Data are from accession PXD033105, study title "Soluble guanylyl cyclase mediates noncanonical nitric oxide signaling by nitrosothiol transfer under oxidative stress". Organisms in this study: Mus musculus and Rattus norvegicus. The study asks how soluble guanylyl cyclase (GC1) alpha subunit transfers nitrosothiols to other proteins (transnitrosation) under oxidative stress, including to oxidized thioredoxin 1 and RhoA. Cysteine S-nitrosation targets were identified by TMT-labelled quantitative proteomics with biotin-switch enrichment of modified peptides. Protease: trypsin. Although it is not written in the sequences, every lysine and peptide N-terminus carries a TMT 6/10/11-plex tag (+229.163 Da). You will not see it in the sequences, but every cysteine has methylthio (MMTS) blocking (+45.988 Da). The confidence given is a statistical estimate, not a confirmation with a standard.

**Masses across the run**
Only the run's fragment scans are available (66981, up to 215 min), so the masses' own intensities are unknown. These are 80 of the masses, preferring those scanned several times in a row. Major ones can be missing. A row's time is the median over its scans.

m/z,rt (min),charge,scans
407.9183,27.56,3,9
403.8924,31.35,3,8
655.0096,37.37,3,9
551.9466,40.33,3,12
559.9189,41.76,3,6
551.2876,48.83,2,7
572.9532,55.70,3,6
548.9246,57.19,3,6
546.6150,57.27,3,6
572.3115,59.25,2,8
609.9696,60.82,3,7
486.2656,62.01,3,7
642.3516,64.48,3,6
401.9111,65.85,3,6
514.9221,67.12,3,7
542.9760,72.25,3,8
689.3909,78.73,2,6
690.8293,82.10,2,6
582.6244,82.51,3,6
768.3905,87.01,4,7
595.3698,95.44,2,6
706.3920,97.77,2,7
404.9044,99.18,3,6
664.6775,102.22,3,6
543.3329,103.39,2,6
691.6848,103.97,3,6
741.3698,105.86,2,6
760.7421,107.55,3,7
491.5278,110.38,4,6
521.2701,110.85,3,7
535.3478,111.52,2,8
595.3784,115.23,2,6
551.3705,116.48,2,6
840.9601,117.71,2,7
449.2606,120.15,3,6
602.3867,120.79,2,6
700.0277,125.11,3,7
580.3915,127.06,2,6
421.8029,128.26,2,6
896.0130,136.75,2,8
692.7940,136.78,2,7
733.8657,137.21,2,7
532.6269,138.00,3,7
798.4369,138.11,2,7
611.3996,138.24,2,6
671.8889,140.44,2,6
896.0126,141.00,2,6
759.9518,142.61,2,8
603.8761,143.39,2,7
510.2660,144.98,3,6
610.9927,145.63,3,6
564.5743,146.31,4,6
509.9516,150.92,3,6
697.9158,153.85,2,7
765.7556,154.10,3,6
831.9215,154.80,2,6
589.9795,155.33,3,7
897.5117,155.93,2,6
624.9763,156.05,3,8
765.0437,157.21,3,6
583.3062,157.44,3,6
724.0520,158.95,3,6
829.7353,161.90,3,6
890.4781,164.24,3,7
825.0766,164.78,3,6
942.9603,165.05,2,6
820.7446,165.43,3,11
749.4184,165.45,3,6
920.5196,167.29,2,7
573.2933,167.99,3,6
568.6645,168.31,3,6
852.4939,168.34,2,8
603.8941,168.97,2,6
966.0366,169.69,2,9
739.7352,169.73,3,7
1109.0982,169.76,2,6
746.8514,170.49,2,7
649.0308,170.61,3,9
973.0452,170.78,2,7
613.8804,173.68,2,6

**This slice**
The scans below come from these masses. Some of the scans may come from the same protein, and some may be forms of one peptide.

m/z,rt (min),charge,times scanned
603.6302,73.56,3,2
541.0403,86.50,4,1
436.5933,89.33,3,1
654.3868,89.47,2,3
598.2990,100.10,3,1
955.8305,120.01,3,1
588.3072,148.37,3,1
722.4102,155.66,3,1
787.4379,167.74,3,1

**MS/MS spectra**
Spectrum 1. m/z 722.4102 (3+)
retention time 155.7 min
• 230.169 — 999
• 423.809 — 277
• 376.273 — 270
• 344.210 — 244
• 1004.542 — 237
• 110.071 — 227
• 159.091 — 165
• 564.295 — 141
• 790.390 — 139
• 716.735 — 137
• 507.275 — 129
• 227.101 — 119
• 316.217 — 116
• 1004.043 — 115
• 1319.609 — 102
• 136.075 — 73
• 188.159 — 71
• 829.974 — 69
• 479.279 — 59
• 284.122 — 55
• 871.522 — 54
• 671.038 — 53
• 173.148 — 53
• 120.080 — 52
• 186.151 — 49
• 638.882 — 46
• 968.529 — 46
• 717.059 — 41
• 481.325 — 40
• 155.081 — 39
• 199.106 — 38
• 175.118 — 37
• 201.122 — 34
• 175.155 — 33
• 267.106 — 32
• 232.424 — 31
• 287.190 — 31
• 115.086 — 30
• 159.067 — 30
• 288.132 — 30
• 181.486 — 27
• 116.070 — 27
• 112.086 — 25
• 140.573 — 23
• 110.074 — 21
Peak assignments: [(136.08, "immonium Y"), (155.08, "int GP"), (159.09, "immonium W"), (199.11, "int PE-28"), (227.10, "int PE"), (230.17, "cleaved tag"), (284.12, "int GPE"), (316.22, "a1"), (344.21, "b1"), (376.27, "y1"), (423.81, "y3^2+"), (479.28, "a2"), (481.33, "y4^2+"), (507.28, "b2"), (564.30, "b3"), (638.88, "y6^2+"), (716.74, "precursor-17^3+"), (790.39, "b5"), (829.97, "y10^2+"), (1319.61, "b9")]
Hits:
  NYGPEVWEDIKK: 0.99
From: Guanylate cyclase soluble subunit beta-1 (Gucy1b1, P20595, Rattus norvegicus)

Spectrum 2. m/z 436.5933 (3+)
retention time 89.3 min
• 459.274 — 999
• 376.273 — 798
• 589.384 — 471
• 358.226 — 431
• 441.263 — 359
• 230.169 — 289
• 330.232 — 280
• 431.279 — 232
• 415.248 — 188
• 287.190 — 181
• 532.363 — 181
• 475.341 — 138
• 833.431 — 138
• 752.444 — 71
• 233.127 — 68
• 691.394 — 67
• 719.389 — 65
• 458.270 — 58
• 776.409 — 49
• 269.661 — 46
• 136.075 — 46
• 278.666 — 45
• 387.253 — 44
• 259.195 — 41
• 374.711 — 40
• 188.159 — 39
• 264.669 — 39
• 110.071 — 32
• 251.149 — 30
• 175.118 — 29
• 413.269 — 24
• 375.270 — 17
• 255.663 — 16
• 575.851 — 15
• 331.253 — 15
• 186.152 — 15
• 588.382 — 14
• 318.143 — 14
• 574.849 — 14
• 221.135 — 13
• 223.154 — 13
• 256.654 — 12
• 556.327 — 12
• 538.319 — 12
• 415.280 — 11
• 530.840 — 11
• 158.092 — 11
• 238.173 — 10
Peak assignments: [(136.08, "immonium Y"), (230.17, "cleaved tag"), (238.17, "y2^2+"), (259.20, "a1"), (287.19, "b1"), (318.14, "int PYG"), (330.23, "a2"), (358.23, "b2"), (376.27, "y1"), (431.28, "a3"), (441.26, "b3-18"), (459.27, "b3"), (475.34, "y2"), (532.36, "y3"), (538.32, "b4-18"), (556.33, "b4"), (589.38, "y4"), (691.39, "a5"), (719.39, "b5"), (752.44, "y5"), (776.41, "b6"), (833.43, "b7")]
Hits:
  GATPYGGVK: 0.99
From: Acetyl-CoA acetyltransferase, mitochondrial (Acat1, P17764, Rattus norvegicus)

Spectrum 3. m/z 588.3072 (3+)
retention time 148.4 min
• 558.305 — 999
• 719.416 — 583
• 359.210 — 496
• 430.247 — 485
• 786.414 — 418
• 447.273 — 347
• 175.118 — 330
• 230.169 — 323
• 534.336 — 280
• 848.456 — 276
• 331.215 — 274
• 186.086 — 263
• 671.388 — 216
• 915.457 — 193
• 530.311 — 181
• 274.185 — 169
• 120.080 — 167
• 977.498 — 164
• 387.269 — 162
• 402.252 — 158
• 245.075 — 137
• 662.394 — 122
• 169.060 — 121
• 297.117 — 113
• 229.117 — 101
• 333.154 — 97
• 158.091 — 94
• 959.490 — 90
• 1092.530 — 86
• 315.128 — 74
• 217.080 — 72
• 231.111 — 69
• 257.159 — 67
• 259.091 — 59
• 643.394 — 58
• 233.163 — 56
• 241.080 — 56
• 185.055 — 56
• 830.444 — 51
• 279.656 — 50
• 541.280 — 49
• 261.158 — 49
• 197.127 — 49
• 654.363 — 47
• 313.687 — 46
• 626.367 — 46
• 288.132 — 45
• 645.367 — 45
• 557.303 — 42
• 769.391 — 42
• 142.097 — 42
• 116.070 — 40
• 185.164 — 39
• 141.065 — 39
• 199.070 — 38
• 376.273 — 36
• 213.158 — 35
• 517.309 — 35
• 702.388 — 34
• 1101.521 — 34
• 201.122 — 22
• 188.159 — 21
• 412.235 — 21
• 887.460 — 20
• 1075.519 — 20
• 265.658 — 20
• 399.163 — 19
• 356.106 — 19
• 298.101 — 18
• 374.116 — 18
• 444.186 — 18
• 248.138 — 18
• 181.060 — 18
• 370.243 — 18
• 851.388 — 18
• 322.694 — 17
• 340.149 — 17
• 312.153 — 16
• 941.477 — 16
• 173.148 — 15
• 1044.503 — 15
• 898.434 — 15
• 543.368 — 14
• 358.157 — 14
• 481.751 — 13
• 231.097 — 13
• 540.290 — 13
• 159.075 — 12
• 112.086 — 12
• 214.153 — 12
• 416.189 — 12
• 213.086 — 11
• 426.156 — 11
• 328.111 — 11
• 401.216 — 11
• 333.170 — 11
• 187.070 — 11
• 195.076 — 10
Peak assignments: [(112.09, "immonium R-17"), (120.08, "immonium F"), (158.09, "y1-17"), (159.08, "int EG-28"), (169.06, "int EG-18"), (175.12, "y1"), (185.16, "int LV-28"), (186.09, "int GQ"), (187.07, "int EG"), (201.12, "int LD-28"), (213.16, "int LV"), (217.08, "int DE-28"), (229.12, "int LD"), (230.17, "cleaved tag"), (231.10, "int EE-28"), (233.16, "int FL-28"), (241.08, "int EE-18"), (245.08, "int DE"), (257.16, "y2-17"), (259.09, "int EE"), (261.16, "int FL"), (274.19, "y2"), (297.12, "int EGQ-18"), (315.13, "int EGQ"), (331.22, "a1"), (333.15, "int GQF"), (340.15, "int LDE-18"), (356.11, "int DEE-18"), (358.16, "int LDE"), (359.21, "b1"), (370.24, "y3-17"), (374.12, "int DEE"), (387.27, "y3"), (402.25, "a2"), (412.24, "b2-18"), (430.25, "b2"), (517.31, "y4-17"), (530.31, "a3"), (534.34, "y4"), (540.29, "b3-18"), (541.28, "b3-17"), (558.31, "b3"), (643.39, "a4"), (645.37, "y5-17"), (654.36, "b4-17"), (662.39, "y5"), (671.39, "b4"), (702.39, "y6-17"), (719.42, "y6"), (769.39, "b5-17"), (786.41, "b5"), (830.44, "y7-18"), (848.46, "y7"), (887.46, "a6"), (898.43, "b6-17"), (915.46, "b6"), (959.49, "y8-18"), (977.50, "y8"), (1044.50, "b7"), (1092.53, "y9"), (1101.52, "b8")]
Hits:
  EAQLDEEGQFLVR: 0.99
From: Guanylate cyclase soluble subunit beta-1 (Gucy1b1, P20595, Rattus norvegicus)

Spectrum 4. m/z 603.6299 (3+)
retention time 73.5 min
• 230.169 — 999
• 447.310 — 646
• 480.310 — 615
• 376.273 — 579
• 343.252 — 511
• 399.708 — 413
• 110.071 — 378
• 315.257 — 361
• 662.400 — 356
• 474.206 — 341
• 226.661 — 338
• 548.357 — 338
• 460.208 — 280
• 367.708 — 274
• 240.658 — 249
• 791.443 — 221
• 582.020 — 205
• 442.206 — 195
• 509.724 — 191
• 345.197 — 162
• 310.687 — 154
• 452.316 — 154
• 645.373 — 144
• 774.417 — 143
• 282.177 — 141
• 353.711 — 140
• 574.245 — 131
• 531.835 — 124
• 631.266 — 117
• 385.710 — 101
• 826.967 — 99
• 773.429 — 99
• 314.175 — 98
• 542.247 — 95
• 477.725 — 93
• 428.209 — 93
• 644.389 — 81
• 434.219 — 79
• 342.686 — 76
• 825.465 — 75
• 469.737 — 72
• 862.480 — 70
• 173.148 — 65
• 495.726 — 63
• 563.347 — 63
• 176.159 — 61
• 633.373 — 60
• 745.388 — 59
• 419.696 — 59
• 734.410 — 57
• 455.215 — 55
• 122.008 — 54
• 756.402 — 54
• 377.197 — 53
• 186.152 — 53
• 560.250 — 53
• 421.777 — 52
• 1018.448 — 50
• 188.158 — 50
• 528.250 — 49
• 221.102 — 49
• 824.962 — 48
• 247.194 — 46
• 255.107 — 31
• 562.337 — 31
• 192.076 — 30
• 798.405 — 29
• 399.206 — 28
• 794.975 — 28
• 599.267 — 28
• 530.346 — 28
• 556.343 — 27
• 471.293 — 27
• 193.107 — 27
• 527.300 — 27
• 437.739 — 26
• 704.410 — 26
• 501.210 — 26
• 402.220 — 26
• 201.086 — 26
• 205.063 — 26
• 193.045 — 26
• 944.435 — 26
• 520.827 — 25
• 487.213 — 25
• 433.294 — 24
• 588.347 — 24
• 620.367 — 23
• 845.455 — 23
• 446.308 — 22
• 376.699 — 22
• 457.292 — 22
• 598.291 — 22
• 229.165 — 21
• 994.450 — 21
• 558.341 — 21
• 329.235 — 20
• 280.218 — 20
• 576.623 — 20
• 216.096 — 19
Peak assignments: [(110.07, "immonium H"), (201.09, "int AE"), (205.06, "int M[Oxidation]G"), (216.10, "int NT"), (230.17, "cleaved tag"), (240.66, "b2^2+"), (314.18, "b3^2+"), (315.26, "a1"), (342.69, "b4^2+"), (343.25, "b1"), (376.27, "y1"), (399.71, "b5^2+"), (447.31, "y2"), (452.32, "a2"), (474.21, "b6^2+"), (480.31, "b2"), (501.21, "b7-17^2+"), (509.72, "b7^2+"), (530.35, "y3-18"), (548.36, "y3"), (563.35, "b3-64"), (574.25, "b8^2+"), (620.37, "b4-64"), (631.27, "b9^2+"), (644.39, "y4-18"), (645.37, "y4-17"), (662.40, "y4"), (734.41, "b5-64"), (773.43, "y5-18"), (774.42, "y5-17"), (791.44, "y5"), (798.41, "b5"), (845.46, "y6-17"), (862.48, "y6"), (994.45, "y7-17"), (1018.45, "b7")]
Hits:
  IHM[Oxidation]GNCAENTAK: 0.99
From: Acetyl-CoA acetyltransferase, mitochondrial (Acat1, P17764, Rattus norvegicus)

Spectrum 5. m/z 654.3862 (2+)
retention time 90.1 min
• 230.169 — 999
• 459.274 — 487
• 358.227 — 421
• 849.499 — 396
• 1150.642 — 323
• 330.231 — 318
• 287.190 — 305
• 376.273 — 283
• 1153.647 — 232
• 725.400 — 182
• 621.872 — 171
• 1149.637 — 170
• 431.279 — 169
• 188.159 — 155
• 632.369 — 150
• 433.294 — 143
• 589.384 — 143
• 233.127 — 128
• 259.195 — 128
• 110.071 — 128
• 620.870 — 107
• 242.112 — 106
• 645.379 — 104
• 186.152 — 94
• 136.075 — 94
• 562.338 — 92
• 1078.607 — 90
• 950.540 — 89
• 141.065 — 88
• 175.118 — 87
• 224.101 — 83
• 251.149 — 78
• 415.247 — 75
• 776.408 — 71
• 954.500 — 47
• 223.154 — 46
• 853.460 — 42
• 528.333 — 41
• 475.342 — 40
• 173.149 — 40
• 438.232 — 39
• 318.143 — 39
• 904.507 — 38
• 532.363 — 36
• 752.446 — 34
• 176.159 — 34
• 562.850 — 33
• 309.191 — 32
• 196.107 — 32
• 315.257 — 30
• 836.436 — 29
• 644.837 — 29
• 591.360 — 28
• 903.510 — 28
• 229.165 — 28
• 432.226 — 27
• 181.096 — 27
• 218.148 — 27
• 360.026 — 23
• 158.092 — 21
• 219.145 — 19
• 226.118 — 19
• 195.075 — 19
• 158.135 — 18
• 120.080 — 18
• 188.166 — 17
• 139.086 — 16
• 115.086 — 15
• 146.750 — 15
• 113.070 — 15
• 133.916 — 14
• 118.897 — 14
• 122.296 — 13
The same neutral mass as scan 2, in a different charge state. Shared peaks include that scan's b2, b3, b6, y1, y2, y3, y4 and y5.
Peak assignments: [(136.08, "immonium Y"), (230.17, "cleaved tag"), (259.20, "a1"), (287.19, "b1"), (318.14, "int PYG"), (330.23, "a2"), (358.23, "b2"), (376.27, "y1"), (431.28, "a3"), (459.27, "b3"), (475.34, "y2"), (532.36, "y3"), (589.38, "y4"), (645.38, "precursor-18^2+"), (752.45, "y5"), (776.41, "b6"), (849.50, "y6"), (950.54, "y7")]
Hits:
  GATPYGGVK: 0.99
From: Acetyl-CoA acetyltransferase, mitochondrial (Acat1, P17764, Rattus norvegicus)

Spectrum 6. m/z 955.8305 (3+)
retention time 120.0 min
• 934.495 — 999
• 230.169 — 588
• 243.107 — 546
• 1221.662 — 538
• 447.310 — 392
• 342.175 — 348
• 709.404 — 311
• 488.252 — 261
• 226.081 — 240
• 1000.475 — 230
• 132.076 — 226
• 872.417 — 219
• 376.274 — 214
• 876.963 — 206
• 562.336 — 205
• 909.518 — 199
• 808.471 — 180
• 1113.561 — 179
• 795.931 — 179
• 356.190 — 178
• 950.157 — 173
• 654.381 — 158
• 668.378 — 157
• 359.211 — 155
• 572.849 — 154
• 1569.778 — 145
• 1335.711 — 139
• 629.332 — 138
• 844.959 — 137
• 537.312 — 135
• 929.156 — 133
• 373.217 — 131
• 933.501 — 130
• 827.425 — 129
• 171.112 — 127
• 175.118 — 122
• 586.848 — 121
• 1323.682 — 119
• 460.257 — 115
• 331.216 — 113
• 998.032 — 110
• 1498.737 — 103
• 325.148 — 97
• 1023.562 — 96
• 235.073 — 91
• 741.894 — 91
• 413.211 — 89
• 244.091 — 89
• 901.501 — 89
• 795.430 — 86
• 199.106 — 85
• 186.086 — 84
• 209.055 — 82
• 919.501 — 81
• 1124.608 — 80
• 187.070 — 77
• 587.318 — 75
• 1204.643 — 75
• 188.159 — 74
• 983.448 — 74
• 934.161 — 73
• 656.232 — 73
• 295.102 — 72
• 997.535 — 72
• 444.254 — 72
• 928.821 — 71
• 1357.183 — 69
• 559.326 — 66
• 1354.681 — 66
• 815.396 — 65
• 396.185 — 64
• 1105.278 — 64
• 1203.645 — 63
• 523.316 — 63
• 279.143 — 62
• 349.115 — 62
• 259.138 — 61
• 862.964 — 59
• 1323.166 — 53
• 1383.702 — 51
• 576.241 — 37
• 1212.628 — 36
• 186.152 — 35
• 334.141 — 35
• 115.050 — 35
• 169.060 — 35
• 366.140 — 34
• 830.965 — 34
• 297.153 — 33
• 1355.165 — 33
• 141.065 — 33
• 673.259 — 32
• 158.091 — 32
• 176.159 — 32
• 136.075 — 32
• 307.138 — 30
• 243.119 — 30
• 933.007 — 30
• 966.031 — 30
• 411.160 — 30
Peak assignments: [(136.08, "immonium Y"), (158.09, "y1-17"), (175.12, "y1"), (226.08, "int GGE-18"), (230.17, "cleaved tag"), (243.11, "int QGG"), (244.09, "int GGE"), (259.14, "y2-17"), (297.15, "int QAP"), (331.22, "a1"), (356.19, "y3-17"), (359.21, "b1"), (373.22, "y3"), (444.25, "y4"), (460.26, "a2"), (488.25, "b2"), (537.31, "b5^2+"), (559.33, "a3"), (586.85, "b6^2+"), (587.32, "b3"), (629.33, "y6"), (668.38, "b7^2+"), (741.89, "b8^2+"), (815.40, "y8"), (827.43, "b10^2+"), (872.42, "y9"), (876.96, "b11^2+"), (933.50, "b12^2+"), (934.50, "precursor-64^3+"), (950.16, "precursor-17^3+"), (983.45, "y10-17"), (997.54, "b13^2+"), (998.03, "b13^2+ isotope"), (1000.48, "y10"), (1113.56, "y11"), (1212.63, "y12"), (1383.70, "y14")]
Hits:
  EEVKEVYM[Oxidation]GNVIQGGEGQAPTR: 0.99
From: Acetyl-CoA acetyltransferase, mitochondrial (Acat1, P17764, Rattus norvegicus)

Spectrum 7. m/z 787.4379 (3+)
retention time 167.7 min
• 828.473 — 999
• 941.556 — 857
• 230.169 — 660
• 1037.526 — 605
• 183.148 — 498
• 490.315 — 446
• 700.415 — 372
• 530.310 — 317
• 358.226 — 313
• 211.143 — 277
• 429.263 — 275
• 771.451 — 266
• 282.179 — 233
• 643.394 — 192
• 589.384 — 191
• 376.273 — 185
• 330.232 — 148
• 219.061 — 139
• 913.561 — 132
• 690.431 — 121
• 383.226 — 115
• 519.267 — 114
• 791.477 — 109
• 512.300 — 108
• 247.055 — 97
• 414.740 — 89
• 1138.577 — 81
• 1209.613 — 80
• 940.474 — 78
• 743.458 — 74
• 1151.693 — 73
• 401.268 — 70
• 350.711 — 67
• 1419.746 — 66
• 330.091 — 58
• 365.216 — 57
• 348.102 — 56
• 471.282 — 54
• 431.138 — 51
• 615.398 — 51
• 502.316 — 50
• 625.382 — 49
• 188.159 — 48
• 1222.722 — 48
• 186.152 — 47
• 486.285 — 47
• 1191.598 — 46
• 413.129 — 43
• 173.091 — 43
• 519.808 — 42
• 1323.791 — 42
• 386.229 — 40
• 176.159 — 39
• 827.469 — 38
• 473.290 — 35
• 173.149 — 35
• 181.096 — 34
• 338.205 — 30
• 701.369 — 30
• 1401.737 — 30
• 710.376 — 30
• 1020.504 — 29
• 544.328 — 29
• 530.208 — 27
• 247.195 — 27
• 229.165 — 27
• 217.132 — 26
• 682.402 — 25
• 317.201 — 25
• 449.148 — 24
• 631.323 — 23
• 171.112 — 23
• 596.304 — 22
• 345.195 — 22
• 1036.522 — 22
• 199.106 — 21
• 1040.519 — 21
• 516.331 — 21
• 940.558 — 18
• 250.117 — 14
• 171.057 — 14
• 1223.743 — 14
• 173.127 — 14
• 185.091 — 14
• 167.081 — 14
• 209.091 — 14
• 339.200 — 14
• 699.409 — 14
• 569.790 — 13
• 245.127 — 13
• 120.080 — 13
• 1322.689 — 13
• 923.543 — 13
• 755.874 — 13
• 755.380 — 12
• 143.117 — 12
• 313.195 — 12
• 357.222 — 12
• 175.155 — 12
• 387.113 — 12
Peak assignments: [(143.12, "int LG-28"), (171.11, "int LG"), (173.09, "int AT"), (181.10, "int TP-18"), (183.15, "int LP-28"), (199.11, "int TP"), (211.14, "int LP"), (219.06, "int PC-28"), (230.17, "cleaved tag"), (247.06, "int PC"), (282.18, "int PIA"), (330.09, "int TPC-18"), (330.23, "a1"), (339.20, "int AGLP"), (348.10, "int TPC"), (358.23, "b1"), (376.27, "y1"), (383.23, "int PIAT"), (401.27, "a2"), (429.26, "b2"), (449.15, "int TPCT"), (473.29, "y2-17"), (490.32, "y2"), (502.32, "a3"), (512.30, "b3-18"), (519.27, "y7^2+"), (530.31, "b3"), (569.79, "y8^2+"), (589.38, "y3"), (596.30, "y9-18^2+"), (615.40, "a4"), (625.38, "b4-18"), (643.39, "b4"), (682.40, "b5-18"), (690.43, "y4"), (700.42, "b5"), (701.37, "y11-18^2+"), (710.38, "y11^2+"), (743.46, "a6"), (771.45, "b6"), (791.48, "y5"), (828.47, "b7"), (913.56, "a8"), (923.54, "b8-18"), (940.47, "y6"), (941.56, "b8"), (1020.50, "y7-17"), (1037.53, "y7"), (1138.58, "y8"), (1151.69, "b10"), (1191.60, "y9-18"), (1209.61, "y9"), (1222.72, "b11"), (1322.69, "y10"), (1401.74, "y11-18"), (1419.75, "y11")]
Hits:
  QATLGAGLPIATPCTTVNK: 0.99
From: Acetyl-CoA acetyltransferase, mitochondrial (Acat1, P17764, Rattus norvegicus)

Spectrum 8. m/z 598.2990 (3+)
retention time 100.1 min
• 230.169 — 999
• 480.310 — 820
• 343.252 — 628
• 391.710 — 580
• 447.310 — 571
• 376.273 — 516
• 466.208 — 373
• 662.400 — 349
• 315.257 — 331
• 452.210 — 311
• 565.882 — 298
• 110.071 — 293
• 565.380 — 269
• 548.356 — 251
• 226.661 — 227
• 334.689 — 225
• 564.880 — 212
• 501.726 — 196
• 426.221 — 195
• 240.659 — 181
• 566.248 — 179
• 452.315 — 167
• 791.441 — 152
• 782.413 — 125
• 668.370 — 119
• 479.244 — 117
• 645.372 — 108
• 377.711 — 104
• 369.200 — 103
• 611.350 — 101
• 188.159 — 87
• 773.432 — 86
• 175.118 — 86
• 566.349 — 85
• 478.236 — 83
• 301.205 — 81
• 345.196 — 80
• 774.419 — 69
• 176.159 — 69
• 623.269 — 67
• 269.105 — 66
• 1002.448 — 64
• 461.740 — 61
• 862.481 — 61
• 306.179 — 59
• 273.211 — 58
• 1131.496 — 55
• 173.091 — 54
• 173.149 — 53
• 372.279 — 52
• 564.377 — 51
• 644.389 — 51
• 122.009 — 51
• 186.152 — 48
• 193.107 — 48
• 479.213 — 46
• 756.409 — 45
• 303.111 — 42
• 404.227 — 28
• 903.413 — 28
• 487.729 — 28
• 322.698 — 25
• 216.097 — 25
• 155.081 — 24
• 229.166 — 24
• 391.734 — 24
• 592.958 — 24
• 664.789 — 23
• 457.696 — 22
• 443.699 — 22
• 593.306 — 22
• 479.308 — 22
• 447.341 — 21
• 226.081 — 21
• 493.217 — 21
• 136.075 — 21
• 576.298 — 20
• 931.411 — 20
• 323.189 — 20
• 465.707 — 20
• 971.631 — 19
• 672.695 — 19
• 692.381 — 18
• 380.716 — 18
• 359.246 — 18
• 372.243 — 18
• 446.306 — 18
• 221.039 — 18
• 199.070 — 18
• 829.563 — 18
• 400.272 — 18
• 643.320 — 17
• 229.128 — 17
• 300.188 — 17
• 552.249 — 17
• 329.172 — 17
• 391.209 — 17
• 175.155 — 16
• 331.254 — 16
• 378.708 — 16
Compared with scan 4, this peptide measures about 15.99 Da lighter. Recurring here: that scan's b2, b2^2+, y1, y2, y3, y4, y5 and y6. Shifted by that mass, divided by the ion's charge: that scan's b3^2+ to 306.18, b4^2+ to 334.69, b5 to 782.41, b5^2+ to 391.71, b6^2+ to 466.21.
Peak assignments: [(110.07, "immonium H"), (155.08, "int TA-18"), (173.09, "int TA"), (216.10, "int NT"), (221.04, "int CA"), (230.17, "cleaved tag"), (240.66, "b2^2+"), (269.11, "int HM"), (303.11, "int MGN"), (306.18, "b3^2+"), (315.26, "a1"), (322.70, "y4-18^2+"), (323.19, "y4-17^2+"), (334.69, "b4^2+"), (343.25, "b1"), (359.25, "y1-17"), (376.27, "y1"), (391.71, "b5^2+"), (447.31, "y2"), (452.32, "a2"), (457.70, "b6-17^2+"), (466.21, "b6^2+"), (480.31, "b2"), (493.22, "b7-17^2+"), (501.73, "b7^2+"), (548.36, "y3"), (566.25, "b8^2+"), (611.35, "b3"), (623.27, "b9^2+"), (644.39, "y4-18"), (645.37, "y4-17"), (662.40, "y4"), (664.79, "b10-18^2+"), (668.37, "b4"), (773.43, "y5-18"), (774.42, "y5-17"), (782.41, "b5"), (791.44, "y5"), (862.48, "y6"), (903.41, "a6"), (931.41, "b6"), (1002.45, "b7"), (1131.50, "b8")]
Hits:
  IHMGNCAENTAK: 0.99
From: Acetyl-CoA acetyltransferase, mitochondrial (Acat1, P17764, Rattus norvegicus)

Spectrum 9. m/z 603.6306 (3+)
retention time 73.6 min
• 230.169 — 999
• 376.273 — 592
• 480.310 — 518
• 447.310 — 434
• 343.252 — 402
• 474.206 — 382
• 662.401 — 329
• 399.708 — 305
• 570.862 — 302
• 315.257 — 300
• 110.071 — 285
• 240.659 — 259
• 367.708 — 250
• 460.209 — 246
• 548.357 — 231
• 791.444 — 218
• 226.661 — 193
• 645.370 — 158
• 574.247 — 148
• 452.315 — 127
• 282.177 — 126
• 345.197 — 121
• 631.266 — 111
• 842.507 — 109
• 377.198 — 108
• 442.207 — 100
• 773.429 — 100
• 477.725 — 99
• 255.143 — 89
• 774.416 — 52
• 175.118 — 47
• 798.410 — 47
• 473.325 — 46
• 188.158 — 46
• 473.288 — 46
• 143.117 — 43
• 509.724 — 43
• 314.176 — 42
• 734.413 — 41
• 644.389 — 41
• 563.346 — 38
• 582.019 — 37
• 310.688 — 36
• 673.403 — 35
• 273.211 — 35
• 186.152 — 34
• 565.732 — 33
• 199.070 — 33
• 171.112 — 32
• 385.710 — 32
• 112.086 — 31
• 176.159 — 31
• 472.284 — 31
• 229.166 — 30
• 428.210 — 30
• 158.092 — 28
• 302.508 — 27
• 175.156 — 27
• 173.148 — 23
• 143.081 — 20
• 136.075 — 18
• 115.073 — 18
Same precursor as scan 4 and at about the same time. Recurring here: scan 4's b7^2+, b8^2+, b9^2+, y1, y2, y3, y4 and y5.
Peak assignments: [(110.07, "immonium H"), (230.17, "cleaved tag"), (240.66, "b2^2+"), (314.18, "b3^2+"), (315.26, "a1"), (343.25, "b1"), (376.27, "y1"), (399.71, "b5^2+"), (447.31, "y2"), (452.32, "a2"), (474.21, "b6^2+"), (480.31, "b2"), (509.72, "b7^2+"), (548.36, "y3"), (563.35, "b3-64"), (565.73, "b8-17^2+"), (574.25, "b8^2+"), (631.27, "b9^2+"), (644.39, "y4-18"), (645.37, "y4-17"), (662.40, "y4"), (734.41, "b5-64"), (773.43, "y5-18"), (774.42, "y5-17"), (791.44, "y5"), (798.41, "b5")]
Hits:
  IHM[Oxidation]GNCAENTAK: 0.99
From: Acetyl-CoA acetyltransferase, mitochondrial (Acat1, P17764, Rattus norvegicus)

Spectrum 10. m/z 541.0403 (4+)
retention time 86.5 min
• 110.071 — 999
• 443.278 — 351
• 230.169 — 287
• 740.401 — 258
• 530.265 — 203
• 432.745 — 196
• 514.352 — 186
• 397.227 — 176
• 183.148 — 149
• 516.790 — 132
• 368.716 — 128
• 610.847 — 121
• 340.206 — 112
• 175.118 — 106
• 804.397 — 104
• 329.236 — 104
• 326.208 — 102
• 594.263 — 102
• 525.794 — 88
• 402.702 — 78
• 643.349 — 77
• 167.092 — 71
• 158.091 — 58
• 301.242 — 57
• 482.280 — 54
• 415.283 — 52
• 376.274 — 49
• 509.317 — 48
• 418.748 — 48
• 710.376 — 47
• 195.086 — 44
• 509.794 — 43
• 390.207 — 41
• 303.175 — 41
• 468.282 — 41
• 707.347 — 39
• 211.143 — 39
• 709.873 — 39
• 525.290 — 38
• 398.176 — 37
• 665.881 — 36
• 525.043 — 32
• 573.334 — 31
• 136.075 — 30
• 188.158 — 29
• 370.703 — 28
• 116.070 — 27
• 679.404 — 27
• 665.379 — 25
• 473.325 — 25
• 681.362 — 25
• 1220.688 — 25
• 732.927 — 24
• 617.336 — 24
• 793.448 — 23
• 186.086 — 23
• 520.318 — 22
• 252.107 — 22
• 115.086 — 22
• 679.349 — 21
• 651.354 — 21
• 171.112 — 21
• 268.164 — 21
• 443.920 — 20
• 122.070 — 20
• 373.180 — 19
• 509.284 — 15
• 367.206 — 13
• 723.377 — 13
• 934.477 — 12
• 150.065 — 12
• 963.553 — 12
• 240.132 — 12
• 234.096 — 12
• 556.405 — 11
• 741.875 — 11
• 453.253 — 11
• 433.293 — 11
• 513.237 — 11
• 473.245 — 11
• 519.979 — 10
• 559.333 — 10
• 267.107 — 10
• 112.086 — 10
Peak assignments: [(110.07, "immonium H"), (112.09, "immonium R-17"), (158.09, "y1-17"), (167.09, "int HG-28"), (171.11, "int AV"), (175.12, "y1"), (183.15, "int PI-28"), (186.09, "int GGA"), (195.09, "int HG"), (211.14, "int PI"), (230.17, "cleaved tag"), (252.11, "int HGG"), (268.16, "int PIG"), (301.24, "a1"), (303.18, "y3"), (329.24, "b1"), (340.21, "b4^2+"), (368.72, "b5^2+"), (370.70, "y8-64^2+"), (373.18, "y4-17"), (390.21, "y4"), (397.23, "b6^2+"), (402.70, "y8^2+"), (415.28, "a2"), (432.75, "b7^2+"), (443.28, "b2"), (453.25, "b12^3+"), (473.25, "y5-64"), (482.28, "b8^2+"), (514.35, "a3"), (516.79, "b9-18^2+"), (525.04, "precursor-64^4+"), (525.29, "precursor-64^4+ isotope"), (525.79, "b9^2+"), (530.27, "y6-64"), (573.33, "b10-18^2+"), (594.26, "y6"), (610.85, "b11^2+"), (643.35, "y7-64"), (679.40, "b4"), (707.35, "y7"), (709.87, "y16-64^2+"), (710.38, "y16-64^2+ isotope"), (740.40, "y8-64"), (741.88, "y16^2+"), (793.45, "b6"), (804.40, "y8"), (934.48, "y10-64"), (963.55, "b8"), (1220.69, "b11")]
Hits:
  VNVHGGAVSLGHPIGM[Oxidation]SGAR: 0.99
From: Acetyl-CoA acetyltransferase, mitochondrial (Acat1, P17764, Rattus norvegicus)

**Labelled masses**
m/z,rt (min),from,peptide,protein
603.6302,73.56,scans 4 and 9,IHM[Oxidation]GNCAENTAK,Acat1
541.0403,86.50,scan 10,VNVHGGAVSLGHPIGM[Oxidation]SGAR,Acat1
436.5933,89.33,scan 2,GATPYGGVK,Acat1
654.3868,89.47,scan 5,GATPYGGVK,Acat1
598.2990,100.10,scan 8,IHMGNCAENTAK,Acat1
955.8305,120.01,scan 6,EEVKEVYM[Oxidation]GNVIQGGEGQAPTR,Acat1
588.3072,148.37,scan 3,EAQLDEEGQFLVR,Gucy1b1
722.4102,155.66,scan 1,NYGPEVWEDIKK,Gucy1b1
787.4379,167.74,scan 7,QATLGAGLPIATPCTTVNK,Acat1

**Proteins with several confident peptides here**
- Scans 1 and 3: 2 peptides of Guanylate cyclase soluble subunit beta-1 (Gucy1b1, P20595, Rattus norvegicus). These scans cover residues 16-40 of its 619 residues.
- Scans 2, 4, 5, 6, 7, 8, 9 and 10: 5 peptides of Acetyl-CoA acetyltransferase, mitochondrial (Acat1, P17764, Rattus norvegicus). These scans cover residues 81-121, 163-171, 188-199 and 371-390 of its 424 residues.